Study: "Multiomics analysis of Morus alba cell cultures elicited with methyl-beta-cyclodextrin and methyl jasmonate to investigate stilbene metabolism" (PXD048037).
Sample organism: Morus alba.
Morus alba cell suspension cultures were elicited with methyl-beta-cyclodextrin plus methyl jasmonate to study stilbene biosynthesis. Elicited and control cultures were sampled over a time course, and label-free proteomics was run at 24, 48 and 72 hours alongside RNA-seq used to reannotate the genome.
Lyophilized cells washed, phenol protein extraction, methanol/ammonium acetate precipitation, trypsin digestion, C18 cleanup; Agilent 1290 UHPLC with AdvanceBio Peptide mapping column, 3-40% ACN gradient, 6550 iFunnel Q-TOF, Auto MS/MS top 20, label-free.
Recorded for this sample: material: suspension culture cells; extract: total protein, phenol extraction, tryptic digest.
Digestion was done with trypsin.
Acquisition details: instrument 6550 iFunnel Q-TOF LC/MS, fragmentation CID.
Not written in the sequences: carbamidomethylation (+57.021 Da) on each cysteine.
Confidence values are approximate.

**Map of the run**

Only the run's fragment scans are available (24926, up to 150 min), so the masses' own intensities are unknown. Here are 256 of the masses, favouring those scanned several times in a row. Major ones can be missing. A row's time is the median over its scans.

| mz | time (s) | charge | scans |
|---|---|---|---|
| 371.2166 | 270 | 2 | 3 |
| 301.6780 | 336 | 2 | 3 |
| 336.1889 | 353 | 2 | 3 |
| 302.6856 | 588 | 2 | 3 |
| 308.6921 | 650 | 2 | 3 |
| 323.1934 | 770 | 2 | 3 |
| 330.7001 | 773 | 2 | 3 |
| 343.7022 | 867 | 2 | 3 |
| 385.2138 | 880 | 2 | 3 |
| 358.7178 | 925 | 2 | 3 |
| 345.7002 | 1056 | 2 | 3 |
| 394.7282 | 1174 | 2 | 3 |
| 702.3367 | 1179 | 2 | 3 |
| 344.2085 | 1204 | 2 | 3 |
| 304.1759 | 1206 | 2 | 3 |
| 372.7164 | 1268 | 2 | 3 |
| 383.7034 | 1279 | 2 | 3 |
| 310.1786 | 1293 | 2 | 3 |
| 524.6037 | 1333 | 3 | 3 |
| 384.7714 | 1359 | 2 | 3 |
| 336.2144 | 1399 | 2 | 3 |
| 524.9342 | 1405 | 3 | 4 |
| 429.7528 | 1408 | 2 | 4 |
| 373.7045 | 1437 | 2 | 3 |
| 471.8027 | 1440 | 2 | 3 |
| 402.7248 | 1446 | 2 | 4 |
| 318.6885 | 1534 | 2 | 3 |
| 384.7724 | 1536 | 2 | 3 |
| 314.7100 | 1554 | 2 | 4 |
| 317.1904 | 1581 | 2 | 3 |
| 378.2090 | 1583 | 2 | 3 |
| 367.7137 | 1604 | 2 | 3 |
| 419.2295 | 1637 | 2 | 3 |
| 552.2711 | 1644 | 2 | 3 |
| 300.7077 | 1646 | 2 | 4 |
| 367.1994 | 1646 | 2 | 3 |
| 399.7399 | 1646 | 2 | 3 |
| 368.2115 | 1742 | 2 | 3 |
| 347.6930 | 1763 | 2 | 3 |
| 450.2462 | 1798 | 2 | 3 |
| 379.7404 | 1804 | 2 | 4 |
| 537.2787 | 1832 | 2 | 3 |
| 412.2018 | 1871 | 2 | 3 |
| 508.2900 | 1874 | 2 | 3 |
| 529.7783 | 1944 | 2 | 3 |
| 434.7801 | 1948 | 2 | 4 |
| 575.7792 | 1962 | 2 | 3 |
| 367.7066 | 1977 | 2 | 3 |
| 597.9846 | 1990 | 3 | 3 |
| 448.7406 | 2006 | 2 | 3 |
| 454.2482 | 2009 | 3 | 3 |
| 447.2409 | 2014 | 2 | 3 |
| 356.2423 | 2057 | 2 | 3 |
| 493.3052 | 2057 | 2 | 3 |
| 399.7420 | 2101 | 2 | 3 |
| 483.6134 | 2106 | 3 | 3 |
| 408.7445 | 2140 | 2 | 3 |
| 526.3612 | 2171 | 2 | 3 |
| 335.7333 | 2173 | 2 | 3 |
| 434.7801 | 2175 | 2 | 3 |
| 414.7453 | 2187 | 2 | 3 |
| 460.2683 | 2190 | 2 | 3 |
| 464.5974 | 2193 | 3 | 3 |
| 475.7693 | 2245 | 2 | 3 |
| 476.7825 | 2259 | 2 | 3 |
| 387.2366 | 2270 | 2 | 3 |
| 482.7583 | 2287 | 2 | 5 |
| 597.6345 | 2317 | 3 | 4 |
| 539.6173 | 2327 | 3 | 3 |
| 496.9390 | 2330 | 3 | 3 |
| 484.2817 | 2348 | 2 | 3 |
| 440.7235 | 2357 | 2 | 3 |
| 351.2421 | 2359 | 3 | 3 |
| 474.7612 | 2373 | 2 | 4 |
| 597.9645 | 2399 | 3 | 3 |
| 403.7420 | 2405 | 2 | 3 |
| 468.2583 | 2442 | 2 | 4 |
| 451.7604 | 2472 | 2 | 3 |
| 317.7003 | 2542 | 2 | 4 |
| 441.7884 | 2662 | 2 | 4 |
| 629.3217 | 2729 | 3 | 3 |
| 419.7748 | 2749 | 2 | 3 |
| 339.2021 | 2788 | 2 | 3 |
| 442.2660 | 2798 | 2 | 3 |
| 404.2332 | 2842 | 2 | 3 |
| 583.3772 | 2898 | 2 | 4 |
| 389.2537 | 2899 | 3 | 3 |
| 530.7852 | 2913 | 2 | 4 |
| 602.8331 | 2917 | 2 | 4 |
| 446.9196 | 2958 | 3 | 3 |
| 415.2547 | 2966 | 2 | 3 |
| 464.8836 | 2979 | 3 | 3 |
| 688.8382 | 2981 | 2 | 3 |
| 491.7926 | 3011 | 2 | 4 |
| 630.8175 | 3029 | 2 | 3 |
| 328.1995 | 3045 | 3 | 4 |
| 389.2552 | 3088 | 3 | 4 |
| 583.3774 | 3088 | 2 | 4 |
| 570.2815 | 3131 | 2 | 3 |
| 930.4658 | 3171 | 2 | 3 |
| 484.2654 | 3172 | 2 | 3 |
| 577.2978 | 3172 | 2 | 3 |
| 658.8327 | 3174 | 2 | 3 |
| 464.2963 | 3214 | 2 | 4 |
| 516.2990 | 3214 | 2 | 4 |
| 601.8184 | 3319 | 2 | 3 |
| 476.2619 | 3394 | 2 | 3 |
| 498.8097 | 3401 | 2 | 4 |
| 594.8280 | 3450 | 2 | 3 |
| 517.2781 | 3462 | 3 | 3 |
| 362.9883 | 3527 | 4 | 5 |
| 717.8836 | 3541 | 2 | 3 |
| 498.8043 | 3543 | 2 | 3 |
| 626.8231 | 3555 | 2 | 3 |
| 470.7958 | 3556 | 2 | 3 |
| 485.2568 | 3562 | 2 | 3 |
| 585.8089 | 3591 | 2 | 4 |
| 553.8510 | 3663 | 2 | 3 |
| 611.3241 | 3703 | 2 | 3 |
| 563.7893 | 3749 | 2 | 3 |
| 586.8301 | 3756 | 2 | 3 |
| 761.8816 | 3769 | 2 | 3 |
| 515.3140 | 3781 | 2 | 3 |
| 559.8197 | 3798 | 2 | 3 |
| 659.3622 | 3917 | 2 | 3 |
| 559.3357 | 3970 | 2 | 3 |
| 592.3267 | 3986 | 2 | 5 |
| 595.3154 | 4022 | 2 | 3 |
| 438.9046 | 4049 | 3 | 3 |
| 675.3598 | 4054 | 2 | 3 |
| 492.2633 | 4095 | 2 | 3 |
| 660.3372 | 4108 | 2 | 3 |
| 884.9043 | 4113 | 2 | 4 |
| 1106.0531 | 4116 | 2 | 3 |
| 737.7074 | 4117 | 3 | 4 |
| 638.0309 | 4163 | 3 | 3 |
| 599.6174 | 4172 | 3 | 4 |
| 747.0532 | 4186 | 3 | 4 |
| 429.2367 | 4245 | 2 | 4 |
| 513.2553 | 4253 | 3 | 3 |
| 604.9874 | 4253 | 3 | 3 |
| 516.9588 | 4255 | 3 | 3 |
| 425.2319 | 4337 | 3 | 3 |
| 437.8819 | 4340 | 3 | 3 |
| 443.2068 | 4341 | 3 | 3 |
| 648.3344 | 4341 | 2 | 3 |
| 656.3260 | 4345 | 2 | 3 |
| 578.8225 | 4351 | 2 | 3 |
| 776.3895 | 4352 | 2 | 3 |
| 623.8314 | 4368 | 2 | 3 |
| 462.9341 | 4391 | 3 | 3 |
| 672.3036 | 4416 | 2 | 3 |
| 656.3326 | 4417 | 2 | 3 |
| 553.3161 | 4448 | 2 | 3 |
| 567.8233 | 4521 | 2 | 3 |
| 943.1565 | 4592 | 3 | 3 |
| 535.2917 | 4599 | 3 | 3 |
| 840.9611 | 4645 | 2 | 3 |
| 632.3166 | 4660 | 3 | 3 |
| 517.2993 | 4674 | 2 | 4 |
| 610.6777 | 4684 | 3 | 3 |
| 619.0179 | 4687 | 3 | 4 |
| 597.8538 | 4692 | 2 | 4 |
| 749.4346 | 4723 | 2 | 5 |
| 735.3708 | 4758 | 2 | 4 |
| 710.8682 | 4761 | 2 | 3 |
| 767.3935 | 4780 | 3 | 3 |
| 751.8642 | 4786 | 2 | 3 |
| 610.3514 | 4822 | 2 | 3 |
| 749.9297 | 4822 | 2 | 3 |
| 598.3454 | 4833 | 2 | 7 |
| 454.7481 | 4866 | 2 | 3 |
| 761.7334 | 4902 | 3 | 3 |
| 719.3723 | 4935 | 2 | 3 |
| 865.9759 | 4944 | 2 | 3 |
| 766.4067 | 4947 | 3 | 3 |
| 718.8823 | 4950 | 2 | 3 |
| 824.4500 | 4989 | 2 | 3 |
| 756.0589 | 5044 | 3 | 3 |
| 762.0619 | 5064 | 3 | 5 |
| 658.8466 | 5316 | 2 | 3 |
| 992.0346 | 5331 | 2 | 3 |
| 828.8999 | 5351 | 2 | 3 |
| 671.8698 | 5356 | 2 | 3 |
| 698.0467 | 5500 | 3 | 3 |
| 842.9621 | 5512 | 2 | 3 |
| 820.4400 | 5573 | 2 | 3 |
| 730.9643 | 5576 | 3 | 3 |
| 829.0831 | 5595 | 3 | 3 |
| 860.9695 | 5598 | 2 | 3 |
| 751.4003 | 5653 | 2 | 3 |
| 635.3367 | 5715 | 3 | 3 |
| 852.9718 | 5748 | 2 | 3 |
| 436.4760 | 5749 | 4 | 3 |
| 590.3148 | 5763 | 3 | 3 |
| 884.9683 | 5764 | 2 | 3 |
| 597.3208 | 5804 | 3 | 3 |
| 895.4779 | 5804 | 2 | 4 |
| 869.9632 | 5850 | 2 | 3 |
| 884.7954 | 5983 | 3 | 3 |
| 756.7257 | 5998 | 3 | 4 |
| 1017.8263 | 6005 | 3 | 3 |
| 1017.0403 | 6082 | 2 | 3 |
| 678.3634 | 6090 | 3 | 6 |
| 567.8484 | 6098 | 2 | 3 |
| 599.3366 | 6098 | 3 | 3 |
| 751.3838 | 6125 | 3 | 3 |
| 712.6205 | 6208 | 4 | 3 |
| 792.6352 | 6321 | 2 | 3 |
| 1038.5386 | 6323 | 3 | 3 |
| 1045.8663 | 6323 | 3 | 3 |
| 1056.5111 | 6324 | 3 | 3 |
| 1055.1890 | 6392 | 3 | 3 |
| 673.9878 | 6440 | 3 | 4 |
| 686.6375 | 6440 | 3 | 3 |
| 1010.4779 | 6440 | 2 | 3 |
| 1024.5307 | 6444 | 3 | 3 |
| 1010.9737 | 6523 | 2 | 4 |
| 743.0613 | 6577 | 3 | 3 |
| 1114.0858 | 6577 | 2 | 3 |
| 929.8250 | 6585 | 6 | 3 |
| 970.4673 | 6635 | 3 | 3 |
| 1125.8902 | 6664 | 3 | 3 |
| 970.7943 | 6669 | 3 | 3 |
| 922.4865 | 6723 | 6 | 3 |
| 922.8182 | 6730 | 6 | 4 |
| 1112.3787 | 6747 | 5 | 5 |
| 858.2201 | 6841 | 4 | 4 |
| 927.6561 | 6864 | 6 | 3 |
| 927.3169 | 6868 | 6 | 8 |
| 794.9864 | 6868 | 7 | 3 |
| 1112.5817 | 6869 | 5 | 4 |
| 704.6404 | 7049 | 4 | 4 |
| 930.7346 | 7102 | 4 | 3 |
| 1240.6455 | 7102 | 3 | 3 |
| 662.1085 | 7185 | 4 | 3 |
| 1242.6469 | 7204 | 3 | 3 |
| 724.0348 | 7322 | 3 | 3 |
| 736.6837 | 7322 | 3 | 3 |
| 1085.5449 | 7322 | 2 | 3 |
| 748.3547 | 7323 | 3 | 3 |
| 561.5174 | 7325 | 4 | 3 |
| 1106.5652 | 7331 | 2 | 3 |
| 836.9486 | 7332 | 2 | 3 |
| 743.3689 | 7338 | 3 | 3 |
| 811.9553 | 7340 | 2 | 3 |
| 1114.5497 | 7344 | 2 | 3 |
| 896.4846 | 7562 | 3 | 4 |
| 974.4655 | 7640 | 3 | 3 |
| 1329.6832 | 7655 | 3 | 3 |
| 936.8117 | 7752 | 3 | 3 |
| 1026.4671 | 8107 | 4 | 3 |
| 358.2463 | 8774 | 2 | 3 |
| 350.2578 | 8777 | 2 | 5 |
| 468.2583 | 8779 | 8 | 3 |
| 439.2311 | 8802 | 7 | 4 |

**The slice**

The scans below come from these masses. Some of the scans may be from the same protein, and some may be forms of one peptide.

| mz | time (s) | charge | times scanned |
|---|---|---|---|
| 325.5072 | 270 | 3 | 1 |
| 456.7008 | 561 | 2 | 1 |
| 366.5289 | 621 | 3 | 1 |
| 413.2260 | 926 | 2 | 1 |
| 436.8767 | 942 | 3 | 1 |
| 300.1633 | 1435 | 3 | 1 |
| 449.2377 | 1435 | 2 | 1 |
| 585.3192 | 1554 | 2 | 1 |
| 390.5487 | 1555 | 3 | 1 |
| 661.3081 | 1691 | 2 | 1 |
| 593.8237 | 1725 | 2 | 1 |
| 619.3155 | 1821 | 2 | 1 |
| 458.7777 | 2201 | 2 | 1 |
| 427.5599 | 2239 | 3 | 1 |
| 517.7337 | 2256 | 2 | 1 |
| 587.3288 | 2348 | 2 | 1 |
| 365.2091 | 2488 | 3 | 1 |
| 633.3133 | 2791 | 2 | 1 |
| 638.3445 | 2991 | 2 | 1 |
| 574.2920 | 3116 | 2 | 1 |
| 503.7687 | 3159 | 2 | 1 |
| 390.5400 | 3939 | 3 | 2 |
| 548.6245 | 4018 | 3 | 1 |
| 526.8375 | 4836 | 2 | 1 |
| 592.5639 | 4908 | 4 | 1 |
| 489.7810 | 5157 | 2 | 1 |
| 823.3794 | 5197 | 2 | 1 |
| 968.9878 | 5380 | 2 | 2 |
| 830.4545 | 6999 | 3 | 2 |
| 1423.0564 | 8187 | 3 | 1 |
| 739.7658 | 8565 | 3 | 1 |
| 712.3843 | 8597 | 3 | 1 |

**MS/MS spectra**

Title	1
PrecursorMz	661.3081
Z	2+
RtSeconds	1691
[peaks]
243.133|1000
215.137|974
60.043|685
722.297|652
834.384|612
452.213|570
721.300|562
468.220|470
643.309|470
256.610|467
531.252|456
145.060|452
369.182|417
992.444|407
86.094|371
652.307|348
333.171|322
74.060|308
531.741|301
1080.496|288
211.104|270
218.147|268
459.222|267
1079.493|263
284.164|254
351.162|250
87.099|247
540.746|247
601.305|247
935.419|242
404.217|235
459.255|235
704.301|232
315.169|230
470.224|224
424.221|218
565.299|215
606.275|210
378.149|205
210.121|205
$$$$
Leading candidate: ELSGTLDSDADAK - very strong
Source protein: DUF4057 domain-containing protein (L484_021568, W9S3B2, Morus notabilis)
What each peak is:
- 218.147: y2 +AK
- 333.171: y3 +D
- 404.217: y4 +A
- 606.275: y6 +SD
- 721.300: y7 +D
- 834.384: y8 +L
- 935.419: y9 +T
- 468.220: y9++
- 992.444: y10 +G
- 1079.493: y11 +S
- 243.133: b2 +EL
- 315.169: y3-H2O
- 459.222: y9-H2O++
- 531.741: y11-NH3++
- 369.182: b4-H2O
- 470.224: b5-H2O
- 215.137: a2
- 652.307: p-H2O++
- 145.060: int(SG)
- 74.060: imm T
- 86.094: imm L/I
- 1080.496: y11 isotope

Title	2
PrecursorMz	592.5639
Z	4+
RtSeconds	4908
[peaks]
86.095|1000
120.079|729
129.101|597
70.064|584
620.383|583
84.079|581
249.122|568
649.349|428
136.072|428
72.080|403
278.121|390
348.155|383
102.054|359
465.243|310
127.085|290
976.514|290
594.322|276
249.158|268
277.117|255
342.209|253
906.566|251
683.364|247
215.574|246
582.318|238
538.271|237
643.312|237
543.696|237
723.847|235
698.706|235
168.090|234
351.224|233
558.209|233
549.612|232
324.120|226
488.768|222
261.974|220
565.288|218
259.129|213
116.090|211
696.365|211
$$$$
Leading candidate: unidentified

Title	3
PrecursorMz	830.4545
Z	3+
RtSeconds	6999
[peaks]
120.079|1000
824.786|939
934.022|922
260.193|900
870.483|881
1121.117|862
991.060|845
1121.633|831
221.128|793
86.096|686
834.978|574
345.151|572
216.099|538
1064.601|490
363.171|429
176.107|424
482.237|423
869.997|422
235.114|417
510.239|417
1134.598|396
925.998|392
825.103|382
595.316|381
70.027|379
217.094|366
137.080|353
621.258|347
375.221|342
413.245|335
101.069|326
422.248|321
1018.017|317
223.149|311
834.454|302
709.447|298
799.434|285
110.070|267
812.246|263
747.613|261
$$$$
Leading candidate: FTNFIQAAVLLHPSFVTLDDIK - strong
Source protein: Dienelactone hydrolase domain-containing protein (L484_010045, W9SA73, Morus notabilis)
What each peak is:
- 260.193: y2 +IK
- 375.221: y3 +D
- 1134.598: y10
- 869.997: y16++
- 934.022: y17++ +Q
- 1121.117: y20++ +NFI
- 363.171: b3 +FTN
- 510.239: b4 +F
- 345.151: b3-H2O
- 221.128: a2
- 482.237: a4
- 824.786: p-NH3+++
- 216.099: int(TN)
- 86.096: imm L/I
- 101.069: imm Q
- 110.070: imm H
- 120.079: imm F

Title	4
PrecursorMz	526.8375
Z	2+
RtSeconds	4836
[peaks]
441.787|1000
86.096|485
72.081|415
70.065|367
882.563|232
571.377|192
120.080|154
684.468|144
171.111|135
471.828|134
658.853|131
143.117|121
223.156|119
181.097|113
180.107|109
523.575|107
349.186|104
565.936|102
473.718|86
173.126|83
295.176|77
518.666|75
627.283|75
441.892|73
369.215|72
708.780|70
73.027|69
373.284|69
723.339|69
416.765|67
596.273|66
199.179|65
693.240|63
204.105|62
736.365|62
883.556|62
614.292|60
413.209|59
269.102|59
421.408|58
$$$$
Leading candidate: GLPTIPTILK - strong
Source protein: hydroxyacylglutathione hydrolase (L484_016149, W9QKZ5, Morus notabilis)
What each peak is:
- 373.284: y3 +ILK
- 571.377: y5 +PT
- 684.468: y6 +I
- 882.563: y8 +PT
- 441.787: y8++
- 171.111: b2 +GL
- 369.215: b4 +PT
- 143.117: a2
- 70.065: imm P
- 86.096: imm L/I

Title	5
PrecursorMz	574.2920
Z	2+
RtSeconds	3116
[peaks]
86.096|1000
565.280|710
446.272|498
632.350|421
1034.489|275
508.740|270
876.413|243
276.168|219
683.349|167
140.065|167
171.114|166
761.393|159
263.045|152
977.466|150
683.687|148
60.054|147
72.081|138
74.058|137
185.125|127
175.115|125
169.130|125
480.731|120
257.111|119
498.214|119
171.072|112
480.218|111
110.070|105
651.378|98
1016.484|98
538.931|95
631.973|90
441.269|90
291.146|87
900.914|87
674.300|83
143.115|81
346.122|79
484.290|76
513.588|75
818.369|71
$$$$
Leading candidate: LGTDEWGLTR - very strong
Source protein: Annexin (L484_022108, W9QYY2, Morus notabilis)
What each peak is:
- 276.168: y2 +TR
- 446.272: y4 +GL
- 632.350: y5 +W
- 761.393: y6 +E
- 876.413: y7 +D
- 977.466: y8 +T
- 1034.489: y9 +G
- 171.114: b2 +LG
- 1016.484: y9-H2O
- 508.740: y9-H2O++
- 498.214: b5-H2O
- 143.115: a2
- 565.280: p-H2O++
- 346.122: int(TDE)
- 86.096: imm L/I

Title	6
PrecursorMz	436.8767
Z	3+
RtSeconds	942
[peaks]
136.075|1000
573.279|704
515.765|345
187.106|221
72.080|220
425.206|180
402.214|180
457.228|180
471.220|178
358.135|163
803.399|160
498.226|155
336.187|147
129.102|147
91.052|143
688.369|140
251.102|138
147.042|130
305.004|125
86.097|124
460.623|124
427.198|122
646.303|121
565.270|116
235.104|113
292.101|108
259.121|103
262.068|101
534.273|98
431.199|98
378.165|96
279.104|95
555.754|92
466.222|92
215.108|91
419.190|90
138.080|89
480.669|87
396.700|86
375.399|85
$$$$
Leading candidate: YDVQDEAANKR - very strong
Source protein: Dienelactone hydrolase domain-containing protein (L484_010045, W9SA73, Morus notabilis)
What each peak is:
- 688.369: y6
- 803.399: y7 +D
- 515.765: y9++ +VQ
- 573.279: y10++ +D
- 378.165: b3 +YDV
- 457.228: y8-H2O++
- 251.102: a2
- 431.199: p-NH3+++
- 72.080: imm V
- 136.075: imm Y

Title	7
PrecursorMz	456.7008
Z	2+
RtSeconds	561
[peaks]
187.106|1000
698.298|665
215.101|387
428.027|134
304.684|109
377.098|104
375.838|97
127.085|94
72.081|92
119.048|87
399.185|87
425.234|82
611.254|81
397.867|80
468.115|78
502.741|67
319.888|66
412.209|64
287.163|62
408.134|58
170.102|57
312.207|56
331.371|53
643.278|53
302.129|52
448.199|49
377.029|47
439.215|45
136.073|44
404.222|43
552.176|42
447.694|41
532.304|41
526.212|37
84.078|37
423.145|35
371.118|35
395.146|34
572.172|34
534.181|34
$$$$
Leading candidate: no peptide assigned

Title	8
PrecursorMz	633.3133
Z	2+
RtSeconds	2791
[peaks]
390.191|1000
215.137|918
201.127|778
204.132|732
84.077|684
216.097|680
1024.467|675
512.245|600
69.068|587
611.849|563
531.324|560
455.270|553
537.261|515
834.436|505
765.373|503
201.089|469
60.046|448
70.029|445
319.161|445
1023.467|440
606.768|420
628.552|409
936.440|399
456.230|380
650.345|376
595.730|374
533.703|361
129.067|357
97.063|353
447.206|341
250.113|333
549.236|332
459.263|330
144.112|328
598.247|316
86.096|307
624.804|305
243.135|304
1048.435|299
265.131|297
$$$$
Leading candidate: EISGNDIFADGK - strong
Source protein: DUF4057 domain-containing protein (L484_021568, W9S3B2, Morus notabilis)
What each peak is:
- 204.132: y2 +GK
- 319.161: y3 +D
- 390.191: y4 +A
- 537.261: y5 +F
- 650.345: y6 +I
- 765.373: y7 +D
- 936.440: y9 +GN
- 1023.467: y10 +S
- 512.245: y10++
- 243.135: b2 +EI
- 598.247: b6-H2O
- 215.137: a2
- 86.096: imm L/I

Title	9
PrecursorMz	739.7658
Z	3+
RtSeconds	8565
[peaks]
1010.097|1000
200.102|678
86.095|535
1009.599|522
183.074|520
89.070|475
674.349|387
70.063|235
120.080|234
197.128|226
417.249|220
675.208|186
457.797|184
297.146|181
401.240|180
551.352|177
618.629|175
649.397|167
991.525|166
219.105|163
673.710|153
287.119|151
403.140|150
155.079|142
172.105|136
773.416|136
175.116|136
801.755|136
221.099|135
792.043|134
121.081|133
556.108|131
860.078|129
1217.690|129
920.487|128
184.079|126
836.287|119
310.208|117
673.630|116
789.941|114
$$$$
Leading candidate: AQPVLLQHLLLAFVEQLER - strong
Source protein: argininosuccinate lyase (L484_002897, W9QBK2, Morus notabilis)
What each peak is:
- 175.116: y1 +R
- 417.249: y3 +LE
- 674.349: y5 +EQ
- 773.416: y6 +V
- 920.487: y7 +F
- 991.525: y8 +A
- 1217.690: y10 +LL
- 1009.599: y17++
- 200.102: b2 +AQ
- 649.397: b12++
- 789.941: y13-NH3++
- 183.074: b2-NH3
- 197.128: int(PV)
- 551.352: int(PVLLQ)
- 70.063: imm P
- 86.095: imm L/I
- 120.080: imm F
- 1010.097: y17++ isotope

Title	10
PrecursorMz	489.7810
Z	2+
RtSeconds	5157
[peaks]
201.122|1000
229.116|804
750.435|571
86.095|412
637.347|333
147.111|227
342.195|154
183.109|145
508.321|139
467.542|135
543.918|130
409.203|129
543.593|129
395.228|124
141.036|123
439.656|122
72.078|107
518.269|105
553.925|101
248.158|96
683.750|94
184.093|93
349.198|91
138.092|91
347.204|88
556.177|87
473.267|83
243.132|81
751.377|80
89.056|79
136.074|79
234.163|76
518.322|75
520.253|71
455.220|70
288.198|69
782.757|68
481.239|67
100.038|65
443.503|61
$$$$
Leading candidate: DLLEIFTK - very strong
Source protein: Dienelactone hydrolase domain-containing protein (L484_010045, W9SA73, Morus notabilis)
What each peak is:
- 147.111: y1 +K
- 248.158: y2 +T
- 395.228: y3 +F
- 637.347: y5 +EI
- 750.435: y6 +L
- 229.116: b2 +DL
- 342.195: b3 +L
- 201.122: a2
- 243.132: int(LE)
- 86.095: imm L/I

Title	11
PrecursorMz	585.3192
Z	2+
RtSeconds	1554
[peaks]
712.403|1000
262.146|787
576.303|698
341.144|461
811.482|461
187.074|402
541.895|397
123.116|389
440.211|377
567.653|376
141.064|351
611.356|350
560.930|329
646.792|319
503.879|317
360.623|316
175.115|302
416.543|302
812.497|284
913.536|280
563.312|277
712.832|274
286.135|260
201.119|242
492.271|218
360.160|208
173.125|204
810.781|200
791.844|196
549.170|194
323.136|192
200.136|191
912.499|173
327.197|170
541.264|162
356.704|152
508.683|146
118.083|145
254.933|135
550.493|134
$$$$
Leading candidate: ADATVTIVHSR - very strong
Source protein: Bifunctional protein FolD (L484_009083, W9R8B6, Morus notabilis)
What each peak is:
- 175.115: y1 +R
- 262.146: y2 +S
- 611.356: y5 +IVH
- 712.403: y6 +T
- 356.704: y6++
- 811.482: y7 +V
- 912.499: y8 +T
- 492.271: y9++ +A
- 187.074: b2 +AD
- 341.144: b4-H2O
- 440.211: b5-H2O
- 541.264: b6-H2O
- 576.303: p-H2O++

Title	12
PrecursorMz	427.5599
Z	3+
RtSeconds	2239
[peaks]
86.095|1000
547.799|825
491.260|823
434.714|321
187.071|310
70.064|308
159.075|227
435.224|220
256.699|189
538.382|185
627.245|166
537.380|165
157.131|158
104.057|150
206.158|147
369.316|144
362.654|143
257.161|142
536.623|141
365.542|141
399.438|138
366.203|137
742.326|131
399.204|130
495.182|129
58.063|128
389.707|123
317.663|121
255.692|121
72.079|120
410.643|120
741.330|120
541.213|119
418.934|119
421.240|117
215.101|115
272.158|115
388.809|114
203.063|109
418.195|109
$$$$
Leading candidate: DALLAYDSTRR - very strong
Source protein: Annexin (L484_022108, W9QYY2, Morus notabilis)
What each peak is:
- 317.663: y5++
- 399.204: y6++ +Y
- 434.714: y7++ +A
- 491.260: y8++ +L
- 547.799: y9++ +L
- 187.071: b2 +DA
- 159.075: a2
- 272.158: a3
- 86.095: imm L/I

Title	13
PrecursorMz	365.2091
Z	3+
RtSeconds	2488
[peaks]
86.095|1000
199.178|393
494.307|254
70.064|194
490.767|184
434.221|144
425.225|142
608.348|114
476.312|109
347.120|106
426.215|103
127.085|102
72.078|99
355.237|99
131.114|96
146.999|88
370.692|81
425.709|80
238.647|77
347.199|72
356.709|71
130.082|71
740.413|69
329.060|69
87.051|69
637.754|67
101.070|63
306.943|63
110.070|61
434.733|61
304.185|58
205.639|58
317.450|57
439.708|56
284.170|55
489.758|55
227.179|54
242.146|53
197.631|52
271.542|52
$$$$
Leading candidate: LLQMNPIHK - strong
Source protein: Glutathione S-transferase (L484_007415, W9QCS7, Morus notabilis)
What each peak is:
- 284.170: y2 +HK
- 494.307: y4 +PI
- 608.348: y5 +N
- 434.221: y7++ +QM
- 490.767: y8++ +L
- 227.179: b2 +LL
- 355.237: b3 +Q
- 425.709: y7-NH3++
- 199.178: a2
- 70.064: imm P
- 86.095: imm L/I
- 101.070: imm Q
- 110.070: imm H

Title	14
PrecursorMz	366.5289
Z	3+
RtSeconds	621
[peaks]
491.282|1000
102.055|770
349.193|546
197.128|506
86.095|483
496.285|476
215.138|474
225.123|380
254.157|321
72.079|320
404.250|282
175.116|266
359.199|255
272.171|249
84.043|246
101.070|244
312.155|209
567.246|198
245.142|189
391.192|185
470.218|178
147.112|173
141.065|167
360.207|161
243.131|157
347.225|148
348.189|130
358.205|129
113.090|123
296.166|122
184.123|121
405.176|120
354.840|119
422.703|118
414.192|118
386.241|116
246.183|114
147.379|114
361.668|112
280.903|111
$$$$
Leading candidate: RPLENESPR - very strong
Source protein: Single-stranded DNA-binding protein (L484_022283, W9SGS7, Morus notabilis)
What each peak is:
- 175.116: y1 +R
- 272.171: y2 +P
- 359.199: y3 +S
- 422.703: y7++
- 254.157: b2 +RP
- 184.123: b3++ +L
- 496.285: b4 +E
- 414.192: y7-NH3++
- 361.668: b6-NH3++
- 84.043: imm E-H2O
- 86.095: imm L/I
- 102.055: imm E

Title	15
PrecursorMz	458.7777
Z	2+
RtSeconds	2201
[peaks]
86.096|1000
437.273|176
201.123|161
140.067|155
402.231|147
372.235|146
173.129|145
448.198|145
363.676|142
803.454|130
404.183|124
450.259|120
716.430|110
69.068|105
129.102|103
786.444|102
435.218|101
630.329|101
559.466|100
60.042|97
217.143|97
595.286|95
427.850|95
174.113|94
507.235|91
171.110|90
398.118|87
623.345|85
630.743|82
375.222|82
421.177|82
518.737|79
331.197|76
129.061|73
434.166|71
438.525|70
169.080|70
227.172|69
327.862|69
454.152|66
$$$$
Leading candidate: unidentified

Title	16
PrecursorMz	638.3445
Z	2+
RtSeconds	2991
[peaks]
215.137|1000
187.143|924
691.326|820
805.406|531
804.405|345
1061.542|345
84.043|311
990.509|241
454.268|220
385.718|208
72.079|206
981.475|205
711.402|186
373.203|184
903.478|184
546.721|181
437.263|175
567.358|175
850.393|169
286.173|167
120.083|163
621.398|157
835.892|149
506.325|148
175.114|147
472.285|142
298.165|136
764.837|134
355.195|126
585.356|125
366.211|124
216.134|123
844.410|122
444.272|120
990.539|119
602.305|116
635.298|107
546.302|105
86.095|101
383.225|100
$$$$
Leading candidate: TLASVLGSEEAAK - strong
Source protein: Inhibitor I9 domain-containing protein (L484_003889, W9S1E1, Morus notabilis)
What each peak is:
- 691.326: y7
- 804.405: y8 +L
- 903.478: y9 +V
- 990.509: y10 +S
- 1061.542: y11 +A
- 215.137: b2 +TL
- 286.173: b3 +A
- 373.203: b4 +S
- 472.285: b5 +V
- 585.356: b6 +L
- 355.195: b4-H2O
- 454.268: b5-H2O
- 567.358: b6-H2O
- 711.402: b8-H2O
- 187.143: a2
- 72.079: imm V
- 84.043: imm E-H2O
- 86.095: imm L/I

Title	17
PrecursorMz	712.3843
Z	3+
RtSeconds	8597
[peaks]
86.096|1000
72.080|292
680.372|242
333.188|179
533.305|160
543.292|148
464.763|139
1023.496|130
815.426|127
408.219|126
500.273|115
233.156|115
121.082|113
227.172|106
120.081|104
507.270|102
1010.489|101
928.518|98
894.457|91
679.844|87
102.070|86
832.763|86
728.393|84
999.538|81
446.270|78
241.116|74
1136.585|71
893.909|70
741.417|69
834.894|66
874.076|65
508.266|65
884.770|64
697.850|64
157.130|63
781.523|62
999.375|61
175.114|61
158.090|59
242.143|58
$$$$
Leading candidate: QTDLPFLLAIEDVFSITGR - very strong
Source protein: Elongation factor Tu (L484_001831, W9S434, Morus notabilis)
What each peak is:
- 333.188: y3 +TGR
- 446.270: y4 +I
- 533.305: y5 +S
- 680.372: y6 +F
- 894.457: y8 +DV
- 1023.496: y9 +E
- 1136.585: y10 +I
- 815.426: b7
- 928.518: b8 +L
- 999.538: b9 +A
- 158.090: y1-NH3
- 227.172: int(LL)
- 72.080: imm V
- 86.096: imm L/I
- 120.081: imm F

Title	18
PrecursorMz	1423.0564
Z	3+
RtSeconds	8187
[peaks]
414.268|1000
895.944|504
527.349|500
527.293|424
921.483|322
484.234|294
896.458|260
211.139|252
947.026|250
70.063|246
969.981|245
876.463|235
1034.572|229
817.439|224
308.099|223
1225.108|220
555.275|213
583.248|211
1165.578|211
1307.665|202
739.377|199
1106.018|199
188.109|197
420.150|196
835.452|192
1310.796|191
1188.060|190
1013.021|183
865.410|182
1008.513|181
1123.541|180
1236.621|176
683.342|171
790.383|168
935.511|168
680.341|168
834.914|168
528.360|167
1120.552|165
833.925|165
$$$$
Leading candidate: AAIRDPDPVVFLENELLYGESFPVSAEALDSSFCLPIGK picked at isotope +1 - strong
Source protein: Pyruvate dehydrogenase E1 component subunit beta (L484_017496, W9QLC8, Morus notabilis)
What each peak is:
- 414.268: y4
- 527.349: y5 +L
- 921.483: y8 +SFC
- 1008.513: y9 +S
- 1123.541: y10 +D
- 1236.621: y11 +L
- 1307.665: y12 +A
- 895.944: y17++
- 1013.021: y19++ +SF
- 1106.018: y21++ +GE
- 527.293: b5
- 739.377: b7 +PD
- 935.511: b9 +PV
- 1034.572: b10 +V
- 833.925: b15++
- 947.026: b17++ +LL
- 817.439: y7-NH3
- 555.275: int(PVSAEA)
- 70.063: imm P

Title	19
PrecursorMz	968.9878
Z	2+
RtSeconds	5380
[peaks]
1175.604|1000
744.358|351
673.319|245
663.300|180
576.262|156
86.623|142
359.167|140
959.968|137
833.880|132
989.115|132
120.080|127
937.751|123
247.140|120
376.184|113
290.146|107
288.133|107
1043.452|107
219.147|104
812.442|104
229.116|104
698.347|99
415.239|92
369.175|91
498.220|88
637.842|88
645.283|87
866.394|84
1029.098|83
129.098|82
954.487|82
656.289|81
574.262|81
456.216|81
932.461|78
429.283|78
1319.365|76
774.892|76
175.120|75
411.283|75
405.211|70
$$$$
Leading candidate: none found

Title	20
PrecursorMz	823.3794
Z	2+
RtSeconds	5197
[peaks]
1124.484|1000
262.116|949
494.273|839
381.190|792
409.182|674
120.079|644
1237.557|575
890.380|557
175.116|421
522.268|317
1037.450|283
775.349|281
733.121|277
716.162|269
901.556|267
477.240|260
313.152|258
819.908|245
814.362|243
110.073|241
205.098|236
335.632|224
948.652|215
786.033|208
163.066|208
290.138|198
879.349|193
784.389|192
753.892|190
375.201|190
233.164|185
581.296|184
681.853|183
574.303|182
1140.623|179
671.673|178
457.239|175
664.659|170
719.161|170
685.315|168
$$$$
Leading candidate: GFGFISFDAEDAVDR - very strong
Source protein: Uncharacterized RNA-binding protein (L484_003718, W9S372, Morus notabilis)
What each peak is:
- 175.116: y1 +R
- 290.138: y2 +D
- 775.349: y7
- 890.380: y8 +D
- 1037.450: y9 +F
- 1124.484: y10 +S
- 1237.557: y11 +I
- 205.098: b2 +GF
- 262.116: b3 +G
- 409.182: b4 +F
- 522.268: b5 +I
- 381.190: a4
- 494.273: a5
- 814.362: p-H2O++
- 120.079: imm F

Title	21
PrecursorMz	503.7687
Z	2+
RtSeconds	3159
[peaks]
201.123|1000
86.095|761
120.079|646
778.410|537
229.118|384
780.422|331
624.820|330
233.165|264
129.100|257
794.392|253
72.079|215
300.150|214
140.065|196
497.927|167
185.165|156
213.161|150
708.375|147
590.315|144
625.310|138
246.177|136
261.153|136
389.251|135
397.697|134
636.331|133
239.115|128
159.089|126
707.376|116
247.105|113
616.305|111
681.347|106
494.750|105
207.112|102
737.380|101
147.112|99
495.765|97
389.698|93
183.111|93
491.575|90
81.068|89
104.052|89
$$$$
Leading candidate: DLAAQFDVK - strong
Source protein: Protein disulfide-isomerase (L484_013361, W9R743, Morus notabilis)
What each peak is:
- 147.112: y1 +K
- 246.177: y2 +V
- 636.331: y5 +QFD
- 707.376: y6 +A
- 778.410: y7 +A
- 229.118: b2 +DL
- 300.150: b3 +A
- 129.100: y1-H2O
- 201.123: a2
- 494.750: p-H2O++
- 72.079: imm V
- 86.095: imm L/I
- 120.079: imm F

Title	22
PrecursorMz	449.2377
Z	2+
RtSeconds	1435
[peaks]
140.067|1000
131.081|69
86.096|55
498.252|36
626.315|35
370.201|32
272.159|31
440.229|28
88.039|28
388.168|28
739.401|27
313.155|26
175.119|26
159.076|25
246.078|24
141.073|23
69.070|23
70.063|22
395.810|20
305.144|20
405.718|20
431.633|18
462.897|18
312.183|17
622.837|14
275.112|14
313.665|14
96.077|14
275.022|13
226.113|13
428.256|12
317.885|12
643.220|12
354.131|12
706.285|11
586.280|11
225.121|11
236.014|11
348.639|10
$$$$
Leading candidate: SAIQWHR - very strong
Source protein: Single-stranded DNA-binding protein (L484_022283, W9SGS7, Morus notabilis)
What each peak is:
- 175.119: y1 +R
- 312.183: y2 +H
- 498.252: y3 +W
- 626.315: y4 +Q
- 313.665: y4++
- 739.401: y5 +I
- 370.201: y5++
- 405.718: y6++ +A
- 159.076: b2 +SA
- 272.159: b3 +I
- 305.144: y4-NH3++
- 131.081: a2
- 440.229: p-H2O++
- 86.096: imm L/I

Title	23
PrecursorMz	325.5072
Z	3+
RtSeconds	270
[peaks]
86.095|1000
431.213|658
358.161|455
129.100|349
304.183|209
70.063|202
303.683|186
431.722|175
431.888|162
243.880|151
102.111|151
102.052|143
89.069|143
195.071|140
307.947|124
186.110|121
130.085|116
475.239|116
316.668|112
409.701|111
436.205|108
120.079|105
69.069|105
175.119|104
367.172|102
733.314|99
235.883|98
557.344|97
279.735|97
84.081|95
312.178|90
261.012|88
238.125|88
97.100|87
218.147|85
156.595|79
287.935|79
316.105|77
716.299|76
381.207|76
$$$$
Leading candidate: IKEEYHR - strong
Source protein: Annexin (L484_022108, W9QYY2, Morus notabilis)
What each peak is:
- 175.119: y1 +R
- 312.178: y2 +H
- 156.595: y2++
- 475.239: y3 +Y
- 238.125: y3++
- 733.314: y5 +EE
- 367.172: y5++
- 431.213: y6++ +K
- 716.299: y5-NH3
- 358.161: y5-H2O++
- 84.081: imm K-NH3
- 86.095: imm L/I

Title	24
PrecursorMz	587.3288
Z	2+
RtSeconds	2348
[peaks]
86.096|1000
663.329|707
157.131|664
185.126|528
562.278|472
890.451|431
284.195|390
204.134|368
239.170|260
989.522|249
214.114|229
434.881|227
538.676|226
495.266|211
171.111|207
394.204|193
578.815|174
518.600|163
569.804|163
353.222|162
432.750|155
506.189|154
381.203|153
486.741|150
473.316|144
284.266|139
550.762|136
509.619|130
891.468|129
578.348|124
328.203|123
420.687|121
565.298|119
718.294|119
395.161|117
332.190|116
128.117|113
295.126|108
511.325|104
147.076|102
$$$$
Leading candidate: LAVNITTEQGK - very strong
Source protein: methylmalonate-semialdehyde dehydrogenase (CoA acylating) (L484_014786, W9SA81, Morus notabilis)
What each peak is:
- 204.134: y2 +GK
- 332.190: y3 +Q
- 562.278: y5 +TE
- 663.329: y6 +T
- 890.451: y8 +NI
- 989.522: y9 +V
- 495.266: y9++
- 185.126: b2 +LA
- 284.195: b3 +V
- 511.325: b5 +NI
- 486.741: y9-NH3++
- 157.131: a2
- 578.815: p-NH3++
- 171.111: int(AV)
- 86.096: imm L/I

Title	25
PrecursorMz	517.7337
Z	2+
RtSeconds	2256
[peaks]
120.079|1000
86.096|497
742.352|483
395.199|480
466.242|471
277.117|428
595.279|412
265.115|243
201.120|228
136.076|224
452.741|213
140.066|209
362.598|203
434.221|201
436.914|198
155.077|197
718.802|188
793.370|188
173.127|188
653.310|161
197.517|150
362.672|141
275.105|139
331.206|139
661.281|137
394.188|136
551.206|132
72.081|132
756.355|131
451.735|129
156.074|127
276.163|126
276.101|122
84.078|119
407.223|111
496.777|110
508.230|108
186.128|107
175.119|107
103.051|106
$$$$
Leading candidate: EYFEAYGR - very strong
Source protein: Uncharacterized RNA-binding protein (L484_003718, W9S372, Morus notabilis)
What each peak is:
- 175.119: y1 +R
- 395.199: y3 +YG
- 466.242: y4 +A
- 595.279: y5 +E
- 742.352: y6 +F
- 362.672: y6-H2O++
- 275.105: b2-H2O
- 265.115: a2
- 277.117: int(FE)
- 120.079: imm F
- 136.076: imm Y

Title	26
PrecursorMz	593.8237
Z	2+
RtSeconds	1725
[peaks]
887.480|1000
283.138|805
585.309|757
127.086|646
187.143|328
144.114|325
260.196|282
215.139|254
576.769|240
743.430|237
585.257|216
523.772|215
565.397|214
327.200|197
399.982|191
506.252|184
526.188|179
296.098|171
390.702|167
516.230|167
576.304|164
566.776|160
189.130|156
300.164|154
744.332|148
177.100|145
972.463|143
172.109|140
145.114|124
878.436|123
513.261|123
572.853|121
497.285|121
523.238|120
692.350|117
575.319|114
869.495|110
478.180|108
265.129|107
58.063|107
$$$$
Leading candidate: unassigned

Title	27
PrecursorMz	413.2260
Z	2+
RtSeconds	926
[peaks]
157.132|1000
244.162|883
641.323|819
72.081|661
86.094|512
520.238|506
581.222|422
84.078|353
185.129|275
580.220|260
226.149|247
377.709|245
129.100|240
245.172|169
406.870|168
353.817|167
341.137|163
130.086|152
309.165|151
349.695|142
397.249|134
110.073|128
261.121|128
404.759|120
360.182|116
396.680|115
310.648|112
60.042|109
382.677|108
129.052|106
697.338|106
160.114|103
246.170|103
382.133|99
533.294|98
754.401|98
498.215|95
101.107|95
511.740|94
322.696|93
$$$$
Leading candidate: ALDEHLK - strong
Source protein: Glutathione S-transferase (L484_025426, W9RCX8, Morus notabilis)
What each peak is:
- 397.249: y3 +HLK
- 641.323: y5 +DE
- 754.401: y6 +L
- 377.709: y6++
- 185.129: b2 +AL
- 129.100: y1-H2O
- 130.086: y1-NH3
- 157.132: a2
- 382.133: int(DEH)
- 86.094: imm L/I
- 101.107: imm K
- 110.073: imm H

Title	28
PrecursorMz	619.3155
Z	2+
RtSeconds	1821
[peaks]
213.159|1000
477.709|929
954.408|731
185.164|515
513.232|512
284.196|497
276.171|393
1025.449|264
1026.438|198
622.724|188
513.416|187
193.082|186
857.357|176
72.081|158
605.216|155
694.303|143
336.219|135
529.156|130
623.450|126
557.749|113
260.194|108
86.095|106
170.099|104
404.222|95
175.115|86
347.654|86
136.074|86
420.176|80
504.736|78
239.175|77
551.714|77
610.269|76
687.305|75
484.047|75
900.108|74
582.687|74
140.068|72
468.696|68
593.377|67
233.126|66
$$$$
Leading candidate: VLAPYSSEDTR - strong
Source protein: Pyruvate dehydrogenase E1 component subunit beta (L484_017496, W9QLC8, Morus notabilis)
What each peak is:
- 276.171: y2 +TR
- 694.303: y6
- 347.654: y6++
- 857.357: y7 +Y
- 954.408: y8 +P
- 477.709: y8++
- 1025.449: y9 +A
- 513.232: y9++
- 213.159: b2 +VL
- 284.196: b3 +A
- 420.176: y7-H2O++
- 185.164: a2
- 72.081: imm V
- 86.095: imm L/I
- 136.074: imm Y

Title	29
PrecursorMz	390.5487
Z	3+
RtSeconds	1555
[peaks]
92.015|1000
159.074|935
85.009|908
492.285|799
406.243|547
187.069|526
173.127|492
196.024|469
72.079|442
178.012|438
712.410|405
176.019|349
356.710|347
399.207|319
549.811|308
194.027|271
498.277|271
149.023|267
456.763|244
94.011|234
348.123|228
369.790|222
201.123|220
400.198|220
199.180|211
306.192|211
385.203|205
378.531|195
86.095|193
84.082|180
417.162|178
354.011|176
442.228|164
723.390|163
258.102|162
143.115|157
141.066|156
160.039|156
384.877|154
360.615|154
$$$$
The same neutral mass as scan 11, at another charge and at about the same time. Shared peaks include that scan's b2, y6 and y6++.
Leading candidate: ADATVTIVHSR - very strong
Source protein: Bifunctional protein FolD (L484_009083, W9R8B6, Morus notabilis)
What each peak is:
- 399.207: y3 +HSR
- 498.277: y4 +V
- 712.410: y6 +TI
- 356.710: y6++
- 406.243: y7++ +V
- 456.763: y8++ +T
- 492.285: y9++ +A
- 187.069: b2 +AD
- 159.074: a2
- 384.877: p-NH3+++
- 72.079: imm V
- 86.095: imm L/I

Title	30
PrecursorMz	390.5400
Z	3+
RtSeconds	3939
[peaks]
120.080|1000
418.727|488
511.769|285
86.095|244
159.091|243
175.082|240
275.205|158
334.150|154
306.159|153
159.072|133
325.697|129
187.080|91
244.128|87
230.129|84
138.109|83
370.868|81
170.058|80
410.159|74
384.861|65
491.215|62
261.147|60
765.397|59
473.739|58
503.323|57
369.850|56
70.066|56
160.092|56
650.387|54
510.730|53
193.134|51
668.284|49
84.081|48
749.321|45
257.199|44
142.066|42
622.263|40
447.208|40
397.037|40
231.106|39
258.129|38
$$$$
Leading candidate: FWADFIDKK - strong
Source protein: Glutathione S-transferase (L484_007415, W9QCS7, Morus notabilis)
What each peak is:
- 275.205: y2 +KK
- 138.109: y2++
- 503.323: y4 +ID
- 650.387: y5 +F
- 325.697: y5++
- 418.727: y7++ +AD
- 511.769: y8++ +W
- 334.150: b2 +FW
- 257.199: y2-H2O
- 306.159: a2
- 384.861: p-NH3+++
- 244.128: int(DK)
- 491.215: int(DFID)
- 84.081: imm K-NH3
- 86.095: imm L/I
- 120.080: imm F
- 159.091: imm W

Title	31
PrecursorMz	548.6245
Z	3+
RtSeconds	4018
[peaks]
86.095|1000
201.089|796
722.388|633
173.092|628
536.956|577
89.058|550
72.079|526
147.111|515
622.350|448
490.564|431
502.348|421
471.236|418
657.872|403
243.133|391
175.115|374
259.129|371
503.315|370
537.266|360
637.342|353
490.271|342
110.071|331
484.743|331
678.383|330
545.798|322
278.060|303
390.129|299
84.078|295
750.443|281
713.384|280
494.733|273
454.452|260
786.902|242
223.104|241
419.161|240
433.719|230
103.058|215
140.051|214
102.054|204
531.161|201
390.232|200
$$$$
Compared with scan 10, the neutral mass is about 665.30 Da heavier. Recurring here: scan 10's y1, y5 and y6.
Leading candidate: AEEAHKDLLEIFTK - strong
Source protein: Dienelactone hydrolase domain-containing protein (L484_010045, W9SA73, Morus notabilis)
What each peak is:
- 147.111: y1 +K
- 637.342: y5
- 750.443: y6 +L
- 622.350: y10++
- 657.872: y11++ +A
- 722.388: y12++ +E
- 786.902: y13++ +E
- 201.089: b2 +AE
- 713.384: y12-H2O++
- 173.092: a2
- 86.095: imm L/I
- 102.054: imm E
- 110.071: imm H

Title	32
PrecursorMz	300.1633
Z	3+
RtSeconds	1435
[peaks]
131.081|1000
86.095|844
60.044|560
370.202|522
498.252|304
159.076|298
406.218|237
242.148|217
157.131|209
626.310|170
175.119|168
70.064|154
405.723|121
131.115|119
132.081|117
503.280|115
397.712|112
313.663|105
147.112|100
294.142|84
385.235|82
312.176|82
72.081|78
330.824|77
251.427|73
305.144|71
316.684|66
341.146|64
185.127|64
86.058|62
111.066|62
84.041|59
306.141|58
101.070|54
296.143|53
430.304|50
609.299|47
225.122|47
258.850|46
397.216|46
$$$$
Leading candidate: SAIQWHR picked at isotope +1 - very strong
Source protein: Single-stranded DNA-binding protein (L484_022283, W9SGS7, Morus notabilis)
What each peak is:
- 175.119: y1 +R
- 312.176: y2 +H
- 498.252: y3 +W
- 626.310: y4 +Q
- 313.663: y4++
- 370.202: y5++ +I
- 405.723: y6++ +A
- 159.076: b2 +SA
- 609.299: y4-NH3
- 305.144: y4-NH3++
- 397.216: y6-NH3++
- 60.044: a1
- 131.081: a2
- 185.127: int(AI)
- 242.148: int(IQ)
- 86.095: imm L/I
- 101.070: imm Q

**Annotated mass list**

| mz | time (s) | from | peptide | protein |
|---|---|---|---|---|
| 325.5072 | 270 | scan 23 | IKEEYHR | Annexin (W9QYY2) |
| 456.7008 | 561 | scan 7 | unknown | - |
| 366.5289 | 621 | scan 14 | RPLENESPR | Single-stranded DNA-binding protein (W9SGS7) |
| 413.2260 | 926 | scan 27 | ALDEHLK | Glutathione S-transferase (W9RCX8) |
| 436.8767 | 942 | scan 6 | YDVQDEAANKR | Dienelactone hydrolase domain-containing protein (W9SA73) |
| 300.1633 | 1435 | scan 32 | SAIQWHR picked at isotope +1 | Single-stranded DNA-binding protein (W9SGS7) |
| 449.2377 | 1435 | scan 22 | SAIQWHR | Single-stranded DNA-binding protein (W9SGS7) |
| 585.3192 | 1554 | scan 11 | ADATVTIVHSR | Bifunctional protein FolD (W9R8B6) |
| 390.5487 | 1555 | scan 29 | ADATVTIVHSR | Bifunctional protein FolD (W9R8B6) |
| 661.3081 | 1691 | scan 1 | ELSGTLDSDADAK | DUF4057 domain-containing protein (W9S3B2) |
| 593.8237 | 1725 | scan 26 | unknown | - |
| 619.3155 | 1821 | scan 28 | VLAPYSSEDTR | Pyruvate dehydrogenase E1 component subunit beta (W9QLC8) |
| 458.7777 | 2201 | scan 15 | unknown | - |
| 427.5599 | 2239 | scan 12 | DALLAYDSTRR | Annexin (W9QYY2) |
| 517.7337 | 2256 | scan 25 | EYFEAYGR | Uncharacterized RNA-binding protein (W9S372) |
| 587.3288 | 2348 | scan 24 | LAVNITTEQGK | methylmalonate-semialdehyde dehydrogenase (CoA acylating) (W9SA81) |
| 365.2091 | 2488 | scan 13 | LLQMNPIHK | Glutathione S-transferase (W9QCS7) |
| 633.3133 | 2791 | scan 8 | EISGNDIFADGK | DUF4057 domain-containing protein (W9S3B2) |
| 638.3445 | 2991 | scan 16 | TLASVLGSEEAAK | Inhibitor I9 domain-containing protein (W9S1E1) |
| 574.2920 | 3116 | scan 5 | LGTDEWGLTR | Annexin (W9QYY2) |
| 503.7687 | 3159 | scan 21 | DLAAQFDVK | Protein disulfide-isomerase (W9R743) |
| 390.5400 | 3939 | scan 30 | FWADFIDKK | Glutathione S-transferase (W9QCS7) |
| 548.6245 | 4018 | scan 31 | AEEAHKDLLEIFTK | Dienelactone hydrolase domain-containing protein (W9SA73) |
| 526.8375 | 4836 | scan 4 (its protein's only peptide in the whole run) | GLPTIPTILK | hydroxyacylglutathione hydrolase (W9QKZ5) (rests on one peptide) |
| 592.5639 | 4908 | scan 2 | unknown | - |
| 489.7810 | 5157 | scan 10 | DLLEIFTK | Dienelactone hydrolase domain-containing protein (W9SA73) |
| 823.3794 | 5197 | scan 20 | GFGFISFDAEDAVDR | Uncharacterized RNA-binding protein (W9S372) |
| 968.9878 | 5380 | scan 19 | unknown | - |
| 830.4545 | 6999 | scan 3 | FTNFIQAAVLLHPSFVTLDDIK | Dienelactone hydrolase domain-containing protein (W9SA73) |
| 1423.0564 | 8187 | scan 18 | AAIRDPDPVVFLENELLYGESFPVSAEALDSSFCLPIGK picked at isotope +1 | Pyruvate dehydrogenase E1 component subunit beta (W9QLC8) |
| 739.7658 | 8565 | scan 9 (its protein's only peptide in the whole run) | AQPVLLQHLLLAFVEQLER | argininosuccinate lyase (W9QBK2) (rests on one peptide) |
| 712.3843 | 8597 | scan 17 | QTDLPFLLAIEDVFSITGR | Elongation factor Tu (W9S434) |

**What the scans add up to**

- Scans 1 and 8: 2 peptides of DUF4057 domain-containing protein (L484_021568, W9S3B2, Morus notabilis). These scans cover residues 147-159 and 262-273 of its 296 residues.
- Scans 3, 6, 10 and 31: 4 peptides of Dienelactone hydrolase domain-containing protein (L484_010045, W9SA73, Morus notabilis). These scans cover residues 138-159 and 212-236 of its 239 residues.
- Scans 5, 12 and 23: 3 peptides of Annexin (L484_022108, W9QYY2, Morus notabilis). These scans cover residues 88-98, 257-266 and 279-285 of its 316 residues.
- Scans 13 and 30: 2 peptides of Glutathione S-transferase (L484_007415, W9QCS7, Morus notabilis). These scans cover residues 44-52 and 97-105 of its 219 residues.
- Scans 14, 22 and 32: 2 peptides of Single-stranded DNA-binding protein (L484_022283, W9SGS7, Morus notabilis). These scans cover residues 127-135 and 141-147 of its 226 residues.
- Scans 18 and 28: 2 peptides of Pyruvate dehydrogenase E1 component subunit beta (L484_017496, W9QLC8, Morus notabilis). These scans cover residues 180-190 and 195-233 of its 294 residues.
- Scans 20 and 25: 2 peptides of Uncharacterized RNA-binding protein (L484_003718, W9S372, Morus notabilis). These scans cover residues 128-135 and 152-166 of its 450 residues.